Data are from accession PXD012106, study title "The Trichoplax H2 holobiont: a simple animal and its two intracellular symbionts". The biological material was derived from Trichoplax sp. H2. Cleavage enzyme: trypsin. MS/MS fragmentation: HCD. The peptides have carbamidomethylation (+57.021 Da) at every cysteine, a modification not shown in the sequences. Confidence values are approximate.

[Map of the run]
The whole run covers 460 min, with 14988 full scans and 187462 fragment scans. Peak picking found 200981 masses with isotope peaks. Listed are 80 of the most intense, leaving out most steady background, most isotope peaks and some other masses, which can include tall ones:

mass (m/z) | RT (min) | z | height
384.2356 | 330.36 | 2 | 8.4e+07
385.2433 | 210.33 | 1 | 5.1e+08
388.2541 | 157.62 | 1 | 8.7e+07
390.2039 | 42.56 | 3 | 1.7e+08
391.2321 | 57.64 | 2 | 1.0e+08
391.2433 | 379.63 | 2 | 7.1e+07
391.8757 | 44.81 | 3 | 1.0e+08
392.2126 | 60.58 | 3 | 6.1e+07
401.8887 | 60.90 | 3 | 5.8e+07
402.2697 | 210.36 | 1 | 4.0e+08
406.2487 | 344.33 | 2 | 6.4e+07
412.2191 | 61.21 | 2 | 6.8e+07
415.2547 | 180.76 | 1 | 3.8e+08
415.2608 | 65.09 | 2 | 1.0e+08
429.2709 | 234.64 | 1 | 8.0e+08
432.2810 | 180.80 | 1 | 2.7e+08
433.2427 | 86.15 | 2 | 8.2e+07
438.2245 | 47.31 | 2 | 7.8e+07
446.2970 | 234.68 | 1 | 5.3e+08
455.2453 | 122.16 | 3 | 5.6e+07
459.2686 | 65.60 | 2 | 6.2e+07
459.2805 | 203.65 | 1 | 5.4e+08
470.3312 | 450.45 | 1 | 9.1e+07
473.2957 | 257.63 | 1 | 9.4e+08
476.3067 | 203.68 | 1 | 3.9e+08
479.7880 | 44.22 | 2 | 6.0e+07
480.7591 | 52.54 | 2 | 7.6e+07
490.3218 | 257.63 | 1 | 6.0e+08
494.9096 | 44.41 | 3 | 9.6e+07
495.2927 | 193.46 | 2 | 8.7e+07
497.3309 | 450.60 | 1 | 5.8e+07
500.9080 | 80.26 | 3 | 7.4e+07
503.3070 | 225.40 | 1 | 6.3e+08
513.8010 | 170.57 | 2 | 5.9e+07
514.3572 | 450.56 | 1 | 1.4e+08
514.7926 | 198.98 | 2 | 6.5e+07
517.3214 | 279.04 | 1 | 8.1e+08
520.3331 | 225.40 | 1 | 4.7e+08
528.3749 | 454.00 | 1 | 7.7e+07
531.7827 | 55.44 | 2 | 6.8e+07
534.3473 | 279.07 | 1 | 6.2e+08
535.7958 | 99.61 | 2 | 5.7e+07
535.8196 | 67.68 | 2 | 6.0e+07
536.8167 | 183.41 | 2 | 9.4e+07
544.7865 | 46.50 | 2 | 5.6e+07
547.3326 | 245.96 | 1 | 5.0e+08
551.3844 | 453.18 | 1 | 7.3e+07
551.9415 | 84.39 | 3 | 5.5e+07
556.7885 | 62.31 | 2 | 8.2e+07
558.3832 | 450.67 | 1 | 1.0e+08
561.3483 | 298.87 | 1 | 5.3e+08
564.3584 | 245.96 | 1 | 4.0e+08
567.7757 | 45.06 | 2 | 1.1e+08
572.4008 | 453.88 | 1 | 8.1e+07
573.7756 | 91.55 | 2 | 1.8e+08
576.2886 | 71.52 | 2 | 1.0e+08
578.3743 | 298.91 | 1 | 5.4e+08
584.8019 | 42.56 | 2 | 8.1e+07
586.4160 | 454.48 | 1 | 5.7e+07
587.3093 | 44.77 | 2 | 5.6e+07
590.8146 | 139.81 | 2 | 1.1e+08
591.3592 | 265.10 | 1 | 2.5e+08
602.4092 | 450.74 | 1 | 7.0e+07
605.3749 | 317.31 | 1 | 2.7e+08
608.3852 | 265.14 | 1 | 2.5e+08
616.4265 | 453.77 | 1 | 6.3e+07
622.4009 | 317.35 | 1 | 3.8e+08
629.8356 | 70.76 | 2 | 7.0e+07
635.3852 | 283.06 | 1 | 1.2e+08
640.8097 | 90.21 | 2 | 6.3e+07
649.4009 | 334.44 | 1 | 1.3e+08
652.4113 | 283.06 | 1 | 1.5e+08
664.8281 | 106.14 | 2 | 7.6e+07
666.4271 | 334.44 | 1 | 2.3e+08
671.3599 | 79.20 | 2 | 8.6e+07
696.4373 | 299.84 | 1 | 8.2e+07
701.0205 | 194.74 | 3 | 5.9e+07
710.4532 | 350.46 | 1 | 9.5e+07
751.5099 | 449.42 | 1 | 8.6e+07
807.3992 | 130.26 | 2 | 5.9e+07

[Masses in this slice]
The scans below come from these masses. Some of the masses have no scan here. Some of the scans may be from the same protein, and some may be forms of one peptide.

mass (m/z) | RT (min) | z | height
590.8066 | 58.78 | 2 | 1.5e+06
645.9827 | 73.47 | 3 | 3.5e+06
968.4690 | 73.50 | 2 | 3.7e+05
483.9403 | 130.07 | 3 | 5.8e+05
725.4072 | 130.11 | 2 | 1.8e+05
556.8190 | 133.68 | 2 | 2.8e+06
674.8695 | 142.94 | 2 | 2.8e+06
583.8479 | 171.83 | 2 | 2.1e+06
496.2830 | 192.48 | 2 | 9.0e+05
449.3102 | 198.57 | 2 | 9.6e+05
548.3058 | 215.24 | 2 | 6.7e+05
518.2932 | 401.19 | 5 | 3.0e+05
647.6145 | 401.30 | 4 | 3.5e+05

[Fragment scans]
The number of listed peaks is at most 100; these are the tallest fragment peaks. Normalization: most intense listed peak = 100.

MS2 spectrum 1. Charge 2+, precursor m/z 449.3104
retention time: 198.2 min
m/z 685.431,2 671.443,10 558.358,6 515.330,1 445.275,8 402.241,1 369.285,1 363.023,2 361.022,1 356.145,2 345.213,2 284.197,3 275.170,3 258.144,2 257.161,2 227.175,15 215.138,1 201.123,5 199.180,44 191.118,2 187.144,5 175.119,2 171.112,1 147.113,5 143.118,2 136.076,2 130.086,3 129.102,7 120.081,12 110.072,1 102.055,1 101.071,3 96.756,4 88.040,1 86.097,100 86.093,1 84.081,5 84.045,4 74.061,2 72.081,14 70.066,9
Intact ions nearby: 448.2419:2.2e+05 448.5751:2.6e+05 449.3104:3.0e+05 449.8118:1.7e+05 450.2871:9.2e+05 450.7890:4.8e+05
Annotated peaks: 147.113 is y1; 275.170 is y2; 445.275 is y4; 558.358 is y5; 671.443 is y6; 227.175 is b2; 129.102 is y1-H2O; 130.086 is y1-NH3; 257.161 is y2-H2O; 258.144 is y2-NH3; 199.180 is a2; 143.118 is int IG-CO; 171.112 is int IG; 284.197 is int LIG; 84.045 is imm Q-NH3; 84.081 is imm K-NH3; 86.097 is imm L/I; 101.071 is imm Q
Call: LILIGLQK
Estimated confidence: 0.85

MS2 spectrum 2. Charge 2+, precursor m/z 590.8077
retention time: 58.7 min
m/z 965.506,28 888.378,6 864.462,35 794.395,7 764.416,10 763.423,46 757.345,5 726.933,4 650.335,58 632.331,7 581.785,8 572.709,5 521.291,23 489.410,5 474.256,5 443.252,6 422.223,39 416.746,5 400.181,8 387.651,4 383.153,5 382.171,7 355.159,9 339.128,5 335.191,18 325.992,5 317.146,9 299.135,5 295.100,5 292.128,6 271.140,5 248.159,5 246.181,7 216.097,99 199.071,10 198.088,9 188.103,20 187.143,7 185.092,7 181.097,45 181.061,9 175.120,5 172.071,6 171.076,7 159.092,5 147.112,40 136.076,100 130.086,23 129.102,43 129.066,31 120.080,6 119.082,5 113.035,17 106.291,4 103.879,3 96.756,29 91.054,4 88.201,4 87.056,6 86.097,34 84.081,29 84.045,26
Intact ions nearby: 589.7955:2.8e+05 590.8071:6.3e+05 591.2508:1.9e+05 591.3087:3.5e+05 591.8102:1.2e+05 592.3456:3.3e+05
Annotated peaks: 147.112 is y1; 248.159 is y2; 335.191 is y3; 422.223 is y4; 521.291 is y5; 650.335 is y6; 763.423 is y7; 864.462 is y8; 965.506 is y9; 216.097 is b2; 317.146 is b3; 129.102 is y1-H2O; 130.086 is y1-NH3; 632.331 is y6-H2O; 474.256 is y9-H2O²⁺; 198.088 is b2-H2O; 199.071 is b2-NH3; 299.135 is b3-H2O; 400.181 is b4-H2O; 188.103 is a2; 443.252 is int TIEV; 84.045 is imm E-H2O; 84.081 is imm K-NH3; 86.097 is imm L/I; 87.056 is imm N
Call: TNTTIEVSSTK
Estimated confidence: 0.99

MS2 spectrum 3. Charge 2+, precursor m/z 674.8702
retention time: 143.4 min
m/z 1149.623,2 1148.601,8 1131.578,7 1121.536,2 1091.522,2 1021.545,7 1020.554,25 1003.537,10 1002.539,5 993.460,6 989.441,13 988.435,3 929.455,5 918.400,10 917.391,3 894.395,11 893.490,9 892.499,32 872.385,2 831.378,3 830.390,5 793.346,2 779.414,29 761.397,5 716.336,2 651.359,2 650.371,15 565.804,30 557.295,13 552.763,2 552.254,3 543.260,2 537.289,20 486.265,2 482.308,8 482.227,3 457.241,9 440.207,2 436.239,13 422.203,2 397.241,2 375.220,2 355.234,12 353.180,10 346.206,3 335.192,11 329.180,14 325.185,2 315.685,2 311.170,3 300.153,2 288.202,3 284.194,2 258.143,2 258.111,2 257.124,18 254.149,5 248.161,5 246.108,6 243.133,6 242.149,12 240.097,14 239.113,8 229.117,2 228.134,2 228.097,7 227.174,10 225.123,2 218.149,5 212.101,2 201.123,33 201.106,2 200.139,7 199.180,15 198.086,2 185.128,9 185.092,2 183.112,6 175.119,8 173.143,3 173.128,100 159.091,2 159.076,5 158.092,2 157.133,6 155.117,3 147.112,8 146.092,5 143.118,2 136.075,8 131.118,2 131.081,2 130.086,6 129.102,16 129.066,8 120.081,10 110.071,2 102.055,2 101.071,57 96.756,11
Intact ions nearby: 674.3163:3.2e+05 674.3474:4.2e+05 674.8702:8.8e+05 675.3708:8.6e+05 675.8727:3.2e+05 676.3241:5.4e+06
Annotated peaks: 147.112 is y1; 248.161 is y2; 335.192 is y3; 436.239 is y4; 537.289 is y5; 650.371 is y6; 779.414 is y7; 892.499 is y8; 1020.554 is y9; 201.123 is b2; 329.180 is b3; 457.241 is b4; 129.102 is y1-H2O; 130.086 is y1-NH3; 761.397 is y7-H2O; 1002.539 is y9-H2O; 1003.537 is y9-NH3; 1131.578 is y10-NH3; 565.804 is y10-H2O²⁺; 183.112 is b2-H2O; 311.170 is b3-H2O; 173.128 is a2; 225.123 is int LE-H2O; 242.149 is int LQ; 243.133 is int LE; 257.124 is int QQ; 101.071 is imm Q; 102.055 is imm E
Call: SLQQLELTTSTK
Estimated confidence: 0.99

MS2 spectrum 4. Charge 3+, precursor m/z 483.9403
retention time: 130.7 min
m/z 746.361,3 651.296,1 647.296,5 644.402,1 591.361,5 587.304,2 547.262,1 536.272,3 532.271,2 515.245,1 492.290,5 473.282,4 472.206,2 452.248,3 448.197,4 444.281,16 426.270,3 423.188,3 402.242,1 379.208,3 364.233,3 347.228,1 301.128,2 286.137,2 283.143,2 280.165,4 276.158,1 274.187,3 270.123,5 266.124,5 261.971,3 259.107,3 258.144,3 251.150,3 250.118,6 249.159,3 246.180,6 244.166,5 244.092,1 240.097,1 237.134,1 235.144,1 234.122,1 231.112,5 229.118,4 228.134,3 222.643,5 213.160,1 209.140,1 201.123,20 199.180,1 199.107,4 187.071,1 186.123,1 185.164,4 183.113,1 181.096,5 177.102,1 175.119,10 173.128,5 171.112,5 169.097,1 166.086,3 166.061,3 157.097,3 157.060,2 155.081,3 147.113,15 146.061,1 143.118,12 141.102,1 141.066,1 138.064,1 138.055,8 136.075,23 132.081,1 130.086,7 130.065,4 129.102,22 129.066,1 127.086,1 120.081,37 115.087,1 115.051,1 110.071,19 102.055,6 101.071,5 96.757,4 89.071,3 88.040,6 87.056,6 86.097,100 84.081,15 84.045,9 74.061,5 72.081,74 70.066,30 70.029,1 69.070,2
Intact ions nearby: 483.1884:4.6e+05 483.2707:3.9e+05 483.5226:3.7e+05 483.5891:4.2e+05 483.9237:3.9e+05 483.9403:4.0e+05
Annotated peaks: 147.113 is y1; 74.061 is y1²⁺; 276.158 is y2; 532.271 is y4; 647.296 is y5; 746.361 is y6; 266.124 is b2; 379.208 is b3; 492.290 is b4; 591.361 is b5; 129.102 is y1-H2O; 130.086 is y1-NH3; 258.144 is y2-H2O; 515.245 is y4-NH3; 72.081 is imm V; 84.045 is imm E-H2O; 84.081 is imm K-NH3; 86.097 is imm L/I; 88.040 is imm D; 101.071 is imm Q; 102.055 is imm E; 110.071 is imm H
Call: HQILVLVDQQEK
Estimated confidence: 0.99

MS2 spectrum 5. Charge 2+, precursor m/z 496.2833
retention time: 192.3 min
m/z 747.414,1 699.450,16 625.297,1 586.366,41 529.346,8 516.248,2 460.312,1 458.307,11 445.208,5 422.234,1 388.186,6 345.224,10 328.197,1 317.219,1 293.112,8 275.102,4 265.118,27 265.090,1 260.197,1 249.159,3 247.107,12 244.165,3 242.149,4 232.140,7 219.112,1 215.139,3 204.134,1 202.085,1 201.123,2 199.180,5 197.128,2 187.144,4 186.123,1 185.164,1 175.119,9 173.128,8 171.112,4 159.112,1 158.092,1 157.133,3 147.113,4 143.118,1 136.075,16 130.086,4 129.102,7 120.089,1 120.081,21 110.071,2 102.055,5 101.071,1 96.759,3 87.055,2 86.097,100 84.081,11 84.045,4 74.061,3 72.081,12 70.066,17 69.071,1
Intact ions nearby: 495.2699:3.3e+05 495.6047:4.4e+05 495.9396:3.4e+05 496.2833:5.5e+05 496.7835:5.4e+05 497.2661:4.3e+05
Annotated peaks: 175.119 is y1; 232.140 is y2; 345.224 is y3; 458.307 is y4; 529.346 is y5; 586.366 is y6; 699.450 is y7; 293.112 is b2; 158.092 is y1-NH3; 328.197 is y3-NH3; 275.102 is b2-H2O; 388.186 is b3-H2O; 445.208 is b4-H2O; 516.248 is b5-H2O; 102.055 is a1; 265.118 is a2; 143.118 is int LG-CO; 171.112 is int LG; 242.149 is int LGA; 84.045 is imm E-H2O; 86.097 is imm L/I; 136.075 is imm Y
Call: EYLGAILGR
Estimated confidence: 0.99

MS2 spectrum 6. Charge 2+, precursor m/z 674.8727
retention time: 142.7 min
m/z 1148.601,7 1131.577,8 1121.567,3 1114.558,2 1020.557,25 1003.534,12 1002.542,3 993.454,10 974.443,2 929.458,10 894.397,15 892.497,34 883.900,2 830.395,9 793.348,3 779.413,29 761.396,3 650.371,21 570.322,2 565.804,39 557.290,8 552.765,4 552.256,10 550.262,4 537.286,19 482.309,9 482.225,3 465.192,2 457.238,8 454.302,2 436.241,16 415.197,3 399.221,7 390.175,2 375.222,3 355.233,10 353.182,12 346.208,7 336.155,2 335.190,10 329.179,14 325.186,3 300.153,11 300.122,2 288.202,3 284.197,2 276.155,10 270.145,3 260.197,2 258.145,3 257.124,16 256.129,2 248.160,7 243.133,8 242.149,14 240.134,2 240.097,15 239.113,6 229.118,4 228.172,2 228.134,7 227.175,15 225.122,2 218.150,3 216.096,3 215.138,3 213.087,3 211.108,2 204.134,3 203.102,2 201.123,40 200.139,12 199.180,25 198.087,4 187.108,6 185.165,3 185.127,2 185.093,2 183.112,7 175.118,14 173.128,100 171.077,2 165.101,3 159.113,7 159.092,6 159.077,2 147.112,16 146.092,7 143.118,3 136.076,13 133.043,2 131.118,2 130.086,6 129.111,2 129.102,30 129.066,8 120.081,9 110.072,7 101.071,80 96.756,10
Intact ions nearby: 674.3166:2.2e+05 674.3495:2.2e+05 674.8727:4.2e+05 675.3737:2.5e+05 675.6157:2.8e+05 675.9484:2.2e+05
The same precursor as scan 3. Shared peaks include that scan's y2, y3, y4, y5, y6, y7, y8 and y9.
Annotated peaks: 147.112 is y1; 248.160 is y2; 335.190 is y3; 436.241 is y4; 537.286 is y5; 650.371 is y6; 779.413 is y7; 892.497 is y8; 1020.557 is y9; 1148.601 is y10; 201.123 is b2; 329.179 is b3; 457.238 is b4; 570.322 is b5; 129.102 is y1-H2O; 130.086 is y1-NH3; 761.396 is y7-H2O; 1002.542 is y9-H2O; 1003.534 is y9-NH3; 1131.577 is y10-NH3; 565.804 is y10-H2O²⁺; 183.112 is b2-H2O; 173.128 is a2; 185.093 is int TT-H2O; 203.102 is int TT; 215.138 is int LT; 225.122 is int LE-H2O; 242.149 is int LQ; 243.133 is int LE; 257.124 is int QQ; 101.071 is imm Q
Call: SLQQLELTTSTK
Estimated confidence: 0.99
Looks chimeric with: LLQVTNEDM(+15.99)IR, charge 2, m/z 674.35; its peaks: 175.118 is y1; 227.175 is b2; 288.202 is y2; 355.233 is b3; 454.302 is b4; 550.262 is y4; 793.348 is y6; 894.397 is y7

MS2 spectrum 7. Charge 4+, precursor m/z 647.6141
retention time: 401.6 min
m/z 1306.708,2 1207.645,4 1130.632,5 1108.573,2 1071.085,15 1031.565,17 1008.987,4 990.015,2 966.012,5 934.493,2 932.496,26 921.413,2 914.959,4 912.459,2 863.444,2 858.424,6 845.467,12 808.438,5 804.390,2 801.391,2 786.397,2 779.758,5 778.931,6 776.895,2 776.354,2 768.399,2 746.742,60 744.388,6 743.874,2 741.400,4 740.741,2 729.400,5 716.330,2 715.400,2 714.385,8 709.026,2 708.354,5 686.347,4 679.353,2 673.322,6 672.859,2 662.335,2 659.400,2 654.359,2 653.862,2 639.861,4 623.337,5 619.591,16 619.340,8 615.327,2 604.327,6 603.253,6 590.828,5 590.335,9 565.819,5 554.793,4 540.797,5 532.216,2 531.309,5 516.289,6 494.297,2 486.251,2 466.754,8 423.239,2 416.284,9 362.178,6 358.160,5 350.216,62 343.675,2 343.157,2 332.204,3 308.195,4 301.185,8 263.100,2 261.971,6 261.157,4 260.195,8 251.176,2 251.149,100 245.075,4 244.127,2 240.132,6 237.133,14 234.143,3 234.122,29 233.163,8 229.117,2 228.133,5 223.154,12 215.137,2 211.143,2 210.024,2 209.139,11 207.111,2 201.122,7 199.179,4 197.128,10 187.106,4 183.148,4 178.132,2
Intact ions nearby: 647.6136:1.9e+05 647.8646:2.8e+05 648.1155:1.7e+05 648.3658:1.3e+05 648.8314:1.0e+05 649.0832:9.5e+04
Annotated peaks: 260.195 is y2; 416.284 is y4; 531.309 is y5; 659.400 is y6; 845.467 is y8; 423.239 is y8²⁺; 932.496 is y9; 466.754 is y9²⁺; 1031.565 is y10; 516.289 is y10²⁺; 1130.632 is y11; 565.819 is y11²⁺; 744.388 is y14²⁺; 808.438 is y15²⁺; 615.327 is y17³⁺; 966.012 is y18²⁺; 1071.085 is y20²⁺; 714.385 is y20³⁺; 746.742 is y21³⁺; 779.758 is y22³⁺; 619.340 is y23⁴⁺; 251.149 is b2; 350.216 is b3; 672.859 is b12²⁺; 729.400 is b13²⁺; 778.931 is b14²⁺; 332.204 is b3-H2O; 215.137 is b4-H2O²⁺; 223.154 is a2; 183.148 is int PI-CO; 187.106 is int SV; 197.128 is int VP; 201.122 is int IS; 209.139 is int HV-CO; 211.143 is int PI; 229.117 is int VE; 237.133 is int HV; 244.127 is int KD; 245.075 is int DE; 308.195 is int PPI; 358.160 is int DEI; 486.251 is int KDEI; 623.337 is int PPISVE; 619.591 is y23⁴⁺ M+1
Call: IHVPPISVEKDEIVVSGEKDGVLK
Estimated confidence: 0.99

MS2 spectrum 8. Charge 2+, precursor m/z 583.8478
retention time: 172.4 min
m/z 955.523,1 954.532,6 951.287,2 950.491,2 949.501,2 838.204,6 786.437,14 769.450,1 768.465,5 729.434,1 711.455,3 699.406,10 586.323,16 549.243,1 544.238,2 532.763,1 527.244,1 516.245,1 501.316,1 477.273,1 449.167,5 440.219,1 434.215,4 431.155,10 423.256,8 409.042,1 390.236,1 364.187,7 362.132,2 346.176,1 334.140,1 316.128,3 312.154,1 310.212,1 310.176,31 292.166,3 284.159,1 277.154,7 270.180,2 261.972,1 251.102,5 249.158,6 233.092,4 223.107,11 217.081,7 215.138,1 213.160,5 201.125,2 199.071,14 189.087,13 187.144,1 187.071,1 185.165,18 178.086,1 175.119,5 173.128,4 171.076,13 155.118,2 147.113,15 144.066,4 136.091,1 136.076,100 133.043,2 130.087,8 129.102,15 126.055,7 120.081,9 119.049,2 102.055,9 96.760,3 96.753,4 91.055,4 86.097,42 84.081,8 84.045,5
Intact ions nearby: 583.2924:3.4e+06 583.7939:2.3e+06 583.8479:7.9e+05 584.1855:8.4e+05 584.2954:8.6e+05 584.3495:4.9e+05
Annotated peaks: 175.119 is y1; 501.316 is y4; 711.455 is y6; 768.465 is y7; 954.532 is y9; 213.160 is b2; 270.180 is b3; 185.165 is a2; 84.045 is imm E-H2O; 86.097 is imm L/I; 102.055 is imm E
Call: VIGEGPIVNIR
Estimated confidence: 0.99
Looks chimeric with: ESYSIYIYK, charge 2, m/z 583.29; its peaks: 147.113 is y1; 217.081 is b2; 310.176 is y2; 586.323 is y4; 699.406 is y5; 786.437 is y6; 949.501 is y7

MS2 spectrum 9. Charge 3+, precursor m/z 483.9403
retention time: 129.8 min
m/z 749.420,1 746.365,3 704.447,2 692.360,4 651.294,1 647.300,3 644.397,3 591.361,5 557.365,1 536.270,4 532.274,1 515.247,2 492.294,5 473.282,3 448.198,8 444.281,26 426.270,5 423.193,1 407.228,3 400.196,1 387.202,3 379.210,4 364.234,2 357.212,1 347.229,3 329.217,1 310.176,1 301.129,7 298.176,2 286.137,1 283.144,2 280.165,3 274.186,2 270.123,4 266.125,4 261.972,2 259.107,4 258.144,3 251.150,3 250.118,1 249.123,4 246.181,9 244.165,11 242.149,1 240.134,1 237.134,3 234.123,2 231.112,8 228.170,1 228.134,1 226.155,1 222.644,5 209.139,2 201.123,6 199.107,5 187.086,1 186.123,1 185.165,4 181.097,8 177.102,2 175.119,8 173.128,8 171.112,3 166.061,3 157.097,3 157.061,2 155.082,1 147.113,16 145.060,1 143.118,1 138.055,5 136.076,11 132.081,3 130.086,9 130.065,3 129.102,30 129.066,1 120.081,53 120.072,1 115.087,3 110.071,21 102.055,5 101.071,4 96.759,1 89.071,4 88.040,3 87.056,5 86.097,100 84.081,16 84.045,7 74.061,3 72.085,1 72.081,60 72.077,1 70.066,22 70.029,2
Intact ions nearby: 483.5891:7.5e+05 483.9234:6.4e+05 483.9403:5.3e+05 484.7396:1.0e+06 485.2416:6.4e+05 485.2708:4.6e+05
Same precursor as scan 4. The peaks in common include that scan's b3, b4, b5, y1, y1²⁺, y4, y5 and y6.
Annotated peaks: 147.113 is y1; 74.061 is y1²⁺; 532.274 is y4; 647.300 is y5; 746.365 is y6; 266.125 is b2; 379.210 is b3; 492.294 is b4; 591.361 is b5; 704.447 is b6; 129.102 is y1-H2O; 130.086 is y1-NH3; 258.144 is y2-H2O; 515.247 is y4-NH3; 72.081 is imm V; 84.045 is imm E-H2O; 84.081 is imm K-NH3; 86.097 is imm L/I; 88.040 is imm D; 101.071 is imm Q; 102.055 is imm E; 110.071 is imm H
Call: HQILVLVDQQEK
Estimated confidence: 0.99
Looks chimeric with: FYHVNSGSLPTVK, charge 3, m/z 483.59; its peaks: 246.181 is y2; 347.229 is y3; 444.281 is y4; 448.198 is b3; 557.365 is y5; 644.397 is y6

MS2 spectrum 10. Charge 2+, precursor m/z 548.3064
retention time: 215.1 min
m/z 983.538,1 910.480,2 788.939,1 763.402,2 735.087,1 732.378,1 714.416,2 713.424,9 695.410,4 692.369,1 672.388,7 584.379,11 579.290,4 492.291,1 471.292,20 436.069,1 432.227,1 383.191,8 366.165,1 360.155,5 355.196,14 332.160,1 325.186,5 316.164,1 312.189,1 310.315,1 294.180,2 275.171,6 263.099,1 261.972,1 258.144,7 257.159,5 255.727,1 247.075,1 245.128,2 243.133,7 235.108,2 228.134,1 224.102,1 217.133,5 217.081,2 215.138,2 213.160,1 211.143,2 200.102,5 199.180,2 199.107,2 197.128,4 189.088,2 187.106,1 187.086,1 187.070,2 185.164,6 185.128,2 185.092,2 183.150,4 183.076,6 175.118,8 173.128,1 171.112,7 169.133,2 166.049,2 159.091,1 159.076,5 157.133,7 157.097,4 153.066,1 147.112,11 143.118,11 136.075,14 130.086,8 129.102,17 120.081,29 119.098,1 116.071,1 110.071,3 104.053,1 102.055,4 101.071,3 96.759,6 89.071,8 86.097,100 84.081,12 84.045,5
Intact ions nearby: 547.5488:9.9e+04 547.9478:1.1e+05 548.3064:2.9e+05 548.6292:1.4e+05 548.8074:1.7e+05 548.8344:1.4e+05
Annotated peaks: 147.112 is y1; 275.171 is y2; 471.292 is y4; 584.379 is y5; 713.424 is y6; 383.191 is b4; 129.102 is y1-H2O; 130.086 is y1-NH3; 257.159 is y2-H2O; 258.144 is y2-NH3; 695.410 is y6-H2O; 366.165 is b4-NH3; 84.045 is a1; 355.196 is a4; 157.133 is int AI-CO; 159.076 is int SA; 169.133 is int PV-CO; 183.150 is int LP-CO; 185.128 is int AI; 197.128 is int PV; 211.143 is int LP; 215.138 is int IE-CO; 228.134 is int VQ; 243.133 is int IE; 325.186 is int PVQ; 84.081 is imm K-NH3; 86.097 is imm L/I; 101.071 is imm Q; 102.055 is imm E
Call: (-17.03)-QSAIELPVQK
Estimated confidence: 0.98

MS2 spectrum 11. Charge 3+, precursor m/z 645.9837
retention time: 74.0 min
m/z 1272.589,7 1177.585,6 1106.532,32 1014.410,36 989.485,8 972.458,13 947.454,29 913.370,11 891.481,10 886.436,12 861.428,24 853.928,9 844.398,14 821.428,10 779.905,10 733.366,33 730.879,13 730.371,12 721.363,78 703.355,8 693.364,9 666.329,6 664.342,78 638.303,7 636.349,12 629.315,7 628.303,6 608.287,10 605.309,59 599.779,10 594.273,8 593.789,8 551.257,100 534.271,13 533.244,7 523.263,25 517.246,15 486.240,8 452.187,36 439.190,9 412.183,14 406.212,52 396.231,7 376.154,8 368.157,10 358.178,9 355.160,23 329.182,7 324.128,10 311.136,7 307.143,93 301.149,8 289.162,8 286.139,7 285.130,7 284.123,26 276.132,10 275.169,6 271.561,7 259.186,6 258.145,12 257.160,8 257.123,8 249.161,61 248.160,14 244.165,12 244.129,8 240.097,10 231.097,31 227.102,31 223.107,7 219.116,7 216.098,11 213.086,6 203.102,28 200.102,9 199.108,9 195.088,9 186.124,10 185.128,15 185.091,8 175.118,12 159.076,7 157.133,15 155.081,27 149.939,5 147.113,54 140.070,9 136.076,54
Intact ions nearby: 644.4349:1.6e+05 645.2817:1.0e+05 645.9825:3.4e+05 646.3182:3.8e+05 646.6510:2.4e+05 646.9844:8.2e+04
Annotated peaks: 147.113 is y1; 307.143 is y2; 406.212 is y3; 534.271 is y4; 605.309 is y5; 733.366 is y6; 861.428 is y7; 989.485 is y8; 608.287 is y10²⁺; 1272.589 is y11; 195.088 is b2; 324.128 is b3; 452.187 is b4; 551.257 is b5; 276.132 is b5²⁺; 664.342 is b6; 721.363 is b7; 947.454 is b9; 517.246 is y4-NH3; 844.398 is y7-NH3; 972.458 is y8-NH3; 599.779 is y10-NH3²⁺; 533.244 is b5-H2O; 703.355 is b7-H2O; 523.263 is a5; 636.349 is a6; 693.364 is a7; 155.081 is int GP; 199.108 is int PE-CO; 200.102 is int QA; 227.102 is int PE; 257.123 is int QQ; 284.123 is int GPE; 355.160 is int PEQ; 412.183 is int GPEQ
Call: HGEQVLGPEQQQAQVCK
Estimated confidence: 0.99

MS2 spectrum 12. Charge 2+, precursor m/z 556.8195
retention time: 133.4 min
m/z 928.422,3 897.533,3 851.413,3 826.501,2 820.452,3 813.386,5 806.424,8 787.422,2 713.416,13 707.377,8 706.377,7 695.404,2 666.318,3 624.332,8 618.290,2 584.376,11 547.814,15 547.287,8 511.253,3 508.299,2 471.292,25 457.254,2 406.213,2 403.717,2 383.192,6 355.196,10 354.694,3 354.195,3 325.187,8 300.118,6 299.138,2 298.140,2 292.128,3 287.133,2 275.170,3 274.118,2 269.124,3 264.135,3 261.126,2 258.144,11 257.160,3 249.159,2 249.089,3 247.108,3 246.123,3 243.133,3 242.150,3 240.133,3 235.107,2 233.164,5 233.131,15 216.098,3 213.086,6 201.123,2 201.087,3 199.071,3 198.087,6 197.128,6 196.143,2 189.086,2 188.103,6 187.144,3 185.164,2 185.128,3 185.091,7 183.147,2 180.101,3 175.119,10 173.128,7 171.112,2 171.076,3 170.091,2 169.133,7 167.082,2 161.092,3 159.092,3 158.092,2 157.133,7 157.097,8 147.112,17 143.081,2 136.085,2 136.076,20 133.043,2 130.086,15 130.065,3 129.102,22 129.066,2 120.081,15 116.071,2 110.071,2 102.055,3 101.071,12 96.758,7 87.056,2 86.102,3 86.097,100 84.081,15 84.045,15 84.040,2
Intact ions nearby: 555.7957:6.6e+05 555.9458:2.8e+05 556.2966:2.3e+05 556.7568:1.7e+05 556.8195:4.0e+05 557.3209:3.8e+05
Relative to scan 10, the neutral mass is about 17.03 Da heavier. Recurring here: scan 10's y1, y2, y4, y5 and y6.
Annotated peaks: 147.112 is y1; 275.170 is y2; 471.292 is y4; 584.376 is y5; 713.416 is y6; 826.501 is y7; 897.533 is y8; 216.098 is b2; 287.133 is b3; 129.102 is y1-H2O; 130.086 is y1-NH3; 257.160 is y2-H2O; 258.144 is y2-NH3; 695.404 is y6-H2O; 198.087 is b2-H2O; 199.071 is b2-NH3; 269.124 is b3-H2O; 383.192 is b4-NH3; 511.253 is b5-H2O; 624.332 is b6-H2O; 820.452 is b8-H2O; 101.071 is a1; 188.103 is a2; 547.814 is precursor-H2O²⁺; 157.133 is int AI-CO; 169.133 is int PV-CO; 185.128 is int AI; 197.128 is int PV; 243.133 is int IE; 325.187 is int PVQ; 84.045 is imm E-H2O; 84.081 is imm K-NH3; 86.097 is imm L/I; 102.055 is imm E
Call: QSAIELPVQK
Estimated confidence: 0.99

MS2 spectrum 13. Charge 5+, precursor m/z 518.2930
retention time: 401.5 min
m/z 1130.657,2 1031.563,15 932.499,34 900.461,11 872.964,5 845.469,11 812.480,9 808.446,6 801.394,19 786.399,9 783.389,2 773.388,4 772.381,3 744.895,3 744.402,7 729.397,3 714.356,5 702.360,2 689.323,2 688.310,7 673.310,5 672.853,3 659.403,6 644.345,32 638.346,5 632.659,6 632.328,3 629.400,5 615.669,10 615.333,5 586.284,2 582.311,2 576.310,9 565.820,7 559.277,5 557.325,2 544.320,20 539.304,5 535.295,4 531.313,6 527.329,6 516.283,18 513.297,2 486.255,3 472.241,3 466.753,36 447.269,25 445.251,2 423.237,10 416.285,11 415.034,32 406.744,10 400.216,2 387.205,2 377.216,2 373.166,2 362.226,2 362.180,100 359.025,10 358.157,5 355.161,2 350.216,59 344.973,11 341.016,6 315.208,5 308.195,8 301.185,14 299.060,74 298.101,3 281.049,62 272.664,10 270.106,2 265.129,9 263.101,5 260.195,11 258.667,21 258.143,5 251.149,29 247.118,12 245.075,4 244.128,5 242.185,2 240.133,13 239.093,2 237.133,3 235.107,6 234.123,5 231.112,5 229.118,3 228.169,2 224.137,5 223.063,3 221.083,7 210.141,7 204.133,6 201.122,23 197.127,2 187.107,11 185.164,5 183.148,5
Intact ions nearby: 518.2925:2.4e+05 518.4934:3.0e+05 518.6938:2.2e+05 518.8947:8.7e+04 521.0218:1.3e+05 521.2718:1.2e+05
Same neutral mass as scan 7, at another charge and at about the same time. The peaks in common include scan 7's y9, y9²⁺, y10, y10²⁺, y11²⁺, y14²⁺, y15²⁺ and y17³⁺.
Annotated peaks: 260.195 is y2; 416.285 is y4; 531.313 is y5; 659.403 is y6; 845.469 is y8; 423.237 is y8²⁺; 932.499 is y9; 466.753 is y9²⁺; 1031.563 is y10; 516.283 is y10²⁺; 565.820 is y11²⁺; 744.402 is y14²⁺; 808.446 is y15²⁺; 539.304 is y15³⁺; 872.964 is y16²⁺; 582.311 is y16³⁺; 615.333 is y17³⁺; 644.345 is y18³⁺; 251.149 is b2; 350.216 is b3; 447.269 is b4; 224.137 is b4²⁺; 544.320 is b5; 272.664 is b5²⁺; 672.853 is b12²⁺; 729.397 is b13²⁺; 242.185 is y2-H2O; 513.297 is y5-H2O; 244.128 is int VSG; 308.195 is int PPI; 355.161 is int EKD-H2O; 358.157 is int DEI; 373.166 is int EKD; 400.216 is int KDGV; 486.255 is int KDEI; 615.669 is y17³⁺ M+1
Call: IHVPPISVEKDEIVVSGEKDGVLK
Estimated confidence: 0.99

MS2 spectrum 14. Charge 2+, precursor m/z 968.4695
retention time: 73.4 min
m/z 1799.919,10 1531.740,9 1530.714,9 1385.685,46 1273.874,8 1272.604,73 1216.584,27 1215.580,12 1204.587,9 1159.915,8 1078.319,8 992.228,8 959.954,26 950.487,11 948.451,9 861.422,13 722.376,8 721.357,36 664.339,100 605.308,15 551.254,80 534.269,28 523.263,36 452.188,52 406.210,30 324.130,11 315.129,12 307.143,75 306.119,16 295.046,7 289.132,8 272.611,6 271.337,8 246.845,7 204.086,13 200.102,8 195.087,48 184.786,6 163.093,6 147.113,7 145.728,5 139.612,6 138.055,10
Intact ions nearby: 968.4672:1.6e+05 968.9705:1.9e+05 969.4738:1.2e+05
Same neutral mass as scan 11, in a different charge state. Shared peaks include that scan's b7, y1, y2, y3, y4, y5, y7 and y11.
Annotated peaks: 147.113 is y1; 307.143 is y2; 406.210 is y3; 534.269 is y4; 605.308 is y5; 861.422 is y7; 1215.580 is y10; 1272.604 is y11; 1385.685 is y12; 195.087 is b2; 324.130 is b3; 452.188 is b4; 551.254 is b5; 664.339 is b6; 721.357 is b7; 1530.714 is b14; 289.132 is y2-H2O; 306.119 is b3-H2O; 523.263 is a5; 959.954 is precursor-NH3²⁺; 200.102 is int QA; 315.129 is int GEQ
Call: HGEQVLGPEQQQAQVCK
Estimated confidence: 0.99

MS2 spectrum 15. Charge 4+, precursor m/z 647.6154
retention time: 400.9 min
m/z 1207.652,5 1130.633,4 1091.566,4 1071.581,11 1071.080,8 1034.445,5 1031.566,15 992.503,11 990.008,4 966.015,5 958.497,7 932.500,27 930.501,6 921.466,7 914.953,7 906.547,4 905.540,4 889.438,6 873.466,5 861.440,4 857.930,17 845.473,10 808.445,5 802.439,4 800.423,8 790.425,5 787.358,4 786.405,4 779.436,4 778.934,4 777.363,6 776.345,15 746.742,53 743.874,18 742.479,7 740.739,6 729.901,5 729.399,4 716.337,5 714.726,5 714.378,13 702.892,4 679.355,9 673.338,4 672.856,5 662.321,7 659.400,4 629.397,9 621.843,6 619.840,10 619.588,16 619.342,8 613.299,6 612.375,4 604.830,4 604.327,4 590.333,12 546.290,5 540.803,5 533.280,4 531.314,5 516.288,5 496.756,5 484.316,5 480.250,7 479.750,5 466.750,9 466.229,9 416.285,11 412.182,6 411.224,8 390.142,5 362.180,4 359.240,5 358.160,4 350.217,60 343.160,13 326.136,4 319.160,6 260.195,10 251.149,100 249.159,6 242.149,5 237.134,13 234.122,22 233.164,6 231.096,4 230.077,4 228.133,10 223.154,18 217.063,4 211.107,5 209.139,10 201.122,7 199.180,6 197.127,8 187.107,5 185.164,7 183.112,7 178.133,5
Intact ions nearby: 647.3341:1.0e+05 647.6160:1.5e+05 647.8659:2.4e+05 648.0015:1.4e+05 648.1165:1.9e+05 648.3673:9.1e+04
The same neutral mass as scan 13, at another charge. The peaks in common include that scan's y5, y6, y8, y9, y9²⁺, y10, y10²⁺ and y15²⁺.
Annotated peaks: 260.195 is y2; 416.285 is y4; 531.314 is y5; 659.400 is y6; 845.473 is y8; 932.500 is y9; 466.750 is y9²⁺; 1031.566 is y10; 516.288 is y10²⁺; 1130.633 is y11; 808.445 is y15²⁺; 966.015 is y18²⁺; 1071.080 is y20²⁺; 746.742 is y21³⁺; 619.342 is y23⁴⁺; 251.149 is b2; 350.217 is b3; 672.856 is b12²⁺; 729.399 is b13²⁺; 778.934 is b14²⁺; 223.154 is a2; 358.160 is int DEI; 619.588 is y23⁴⁺ M+1; 619.840 is y23⁴⁺ M+2; 729.901 is b13²⁺ M+1; 779.436 is b14²⁺ M+1; 1071.581 is y20²⁺ M+1
Call: IHVPPISVEKDEIVVSGEKDGVLK
Estimated confidence: 0.99

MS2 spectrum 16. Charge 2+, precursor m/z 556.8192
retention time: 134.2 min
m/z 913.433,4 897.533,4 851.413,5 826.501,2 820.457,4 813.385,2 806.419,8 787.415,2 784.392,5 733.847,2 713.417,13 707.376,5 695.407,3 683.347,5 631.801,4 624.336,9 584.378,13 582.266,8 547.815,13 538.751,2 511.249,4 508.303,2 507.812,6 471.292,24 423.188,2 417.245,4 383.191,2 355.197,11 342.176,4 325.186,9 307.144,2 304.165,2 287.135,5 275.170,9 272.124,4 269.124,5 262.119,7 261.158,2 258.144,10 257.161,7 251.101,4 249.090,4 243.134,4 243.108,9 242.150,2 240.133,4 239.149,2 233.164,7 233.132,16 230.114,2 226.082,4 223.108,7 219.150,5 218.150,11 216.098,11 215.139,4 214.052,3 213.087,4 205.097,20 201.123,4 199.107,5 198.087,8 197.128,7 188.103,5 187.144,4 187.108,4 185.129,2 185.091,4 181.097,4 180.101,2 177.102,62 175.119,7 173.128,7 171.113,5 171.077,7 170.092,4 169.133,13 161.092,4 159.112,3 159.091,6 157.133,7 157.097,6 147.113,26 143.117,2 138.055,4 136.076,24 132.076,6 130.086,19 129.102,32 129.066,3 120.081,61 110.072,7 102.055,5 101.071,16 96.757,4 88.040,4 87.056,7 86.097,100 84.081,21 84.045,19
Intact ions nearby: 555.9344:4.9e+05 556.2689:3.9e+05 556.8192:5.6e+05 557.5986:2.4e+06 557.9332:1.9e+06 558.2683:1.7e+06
The same precursor as scan 12. The peaks in common include scan 12's b3, y1, y2, y4, y5, y6, y7 and y8.
Annotated peaks: 147.113 is y1; 275.170 is y2; 471.292 is y4; 584.378 is y5; 713.417 is y6; 826.501 is y7; 897.533 is y8; 216.098 is b2; 287.135 is b3; 129.102 is y1-H2O; 130.086 is y1-NH3; 257.161 is y2-H2O; 258.144 is y2-NH3; 695.407 is y6-H2O; 198.087 is b2-H2O; 269.124 is b3-H2O; 383.191 is b4-NH3; 511.249 is b5-H2O; 624.336 is b6-H2O; 820.457 is b8-H2O; 101.071 is a1; 188.103 is a2; 547.815 is precursor-H2O²⁺; 325.186 is int PVQ; 84.045 is imm E-H2O; 84.081 is imm K-NH3; 86.097 is imm L/I; 102.055 is imm E
Call: QSAIELPVQK
Estimated confidence: 0.99
Looks chimeric with: GFGFVSYETHEAAQK, charge 3, m/z 557.60; its peaks: 205.097 is b2; 262.119 is b3; 417.245 is y4; 683.347 is y6; 784.392 is y7; 913.433 is y8

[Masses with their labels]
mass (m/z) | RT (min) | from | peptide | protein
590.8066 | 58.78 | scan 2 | TNTTIEVSSTK | K Homology domain-containing protein (B3S083)
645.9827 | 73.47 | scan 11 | HGEQVLGPEQQQAQVCK | K Homology domain-containing protein (B3S083)
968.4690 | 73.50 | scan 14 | HGEQVLGPEQQQAQVCK | K Homology domain-containing protein (B3S083)
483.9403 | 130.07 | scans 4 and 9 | HQILVLVDQQEK | K Homology domain-containing protein (B3S083)
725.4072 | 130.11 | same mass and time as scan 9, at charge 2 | HQILVLVDQQEK | K Homology domain-containing protein (B3S083)
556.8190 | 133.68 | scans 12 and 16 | QSAIELPVQK | K Homology domain-containing protein (B3S083)
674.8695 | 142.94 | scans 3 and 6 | SLQQLELTTSTK | K Homology domain-containing protein (B3S083)
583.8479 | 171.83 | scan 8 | VIGEGPIVNIR | K Homology domain-containing protein (B3S083)
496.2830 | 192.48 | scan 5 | EYLGAILGR | K Homology domain-containing protein (B3S083)
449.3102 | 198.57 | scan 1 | LILIGLQK | K Homology domain-containing protein (B3S083)
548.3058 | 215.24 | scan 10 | (-17.03)-QSAIELPVQK | K Homology domain-containing protein (B3S083)
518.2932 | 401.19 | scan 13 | IHVPPISVEKDEIVVSGEKDGVLK | K Homology domain-containing protein (B3S083)
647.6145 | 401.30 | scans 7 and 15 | IHVPPISVEKDEIVVSGEKDGVLK | K Homology domain-containing protein (B3S083)

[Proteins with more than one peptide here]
- Scans 1, 2, 3, 4, 5, 6, 7, 8, 9, 10, 11, 12, 13, 14, 15 and 16: 9 peptides of K Homology domain-containing protein (TRIADDRAFT_26766, B3S083, Trichoplax adhaerens). These scans cover residues 66-82, 88-98, 119-145, 149-160, 163-173, 186-197 and 232-255 of its 1244 residues.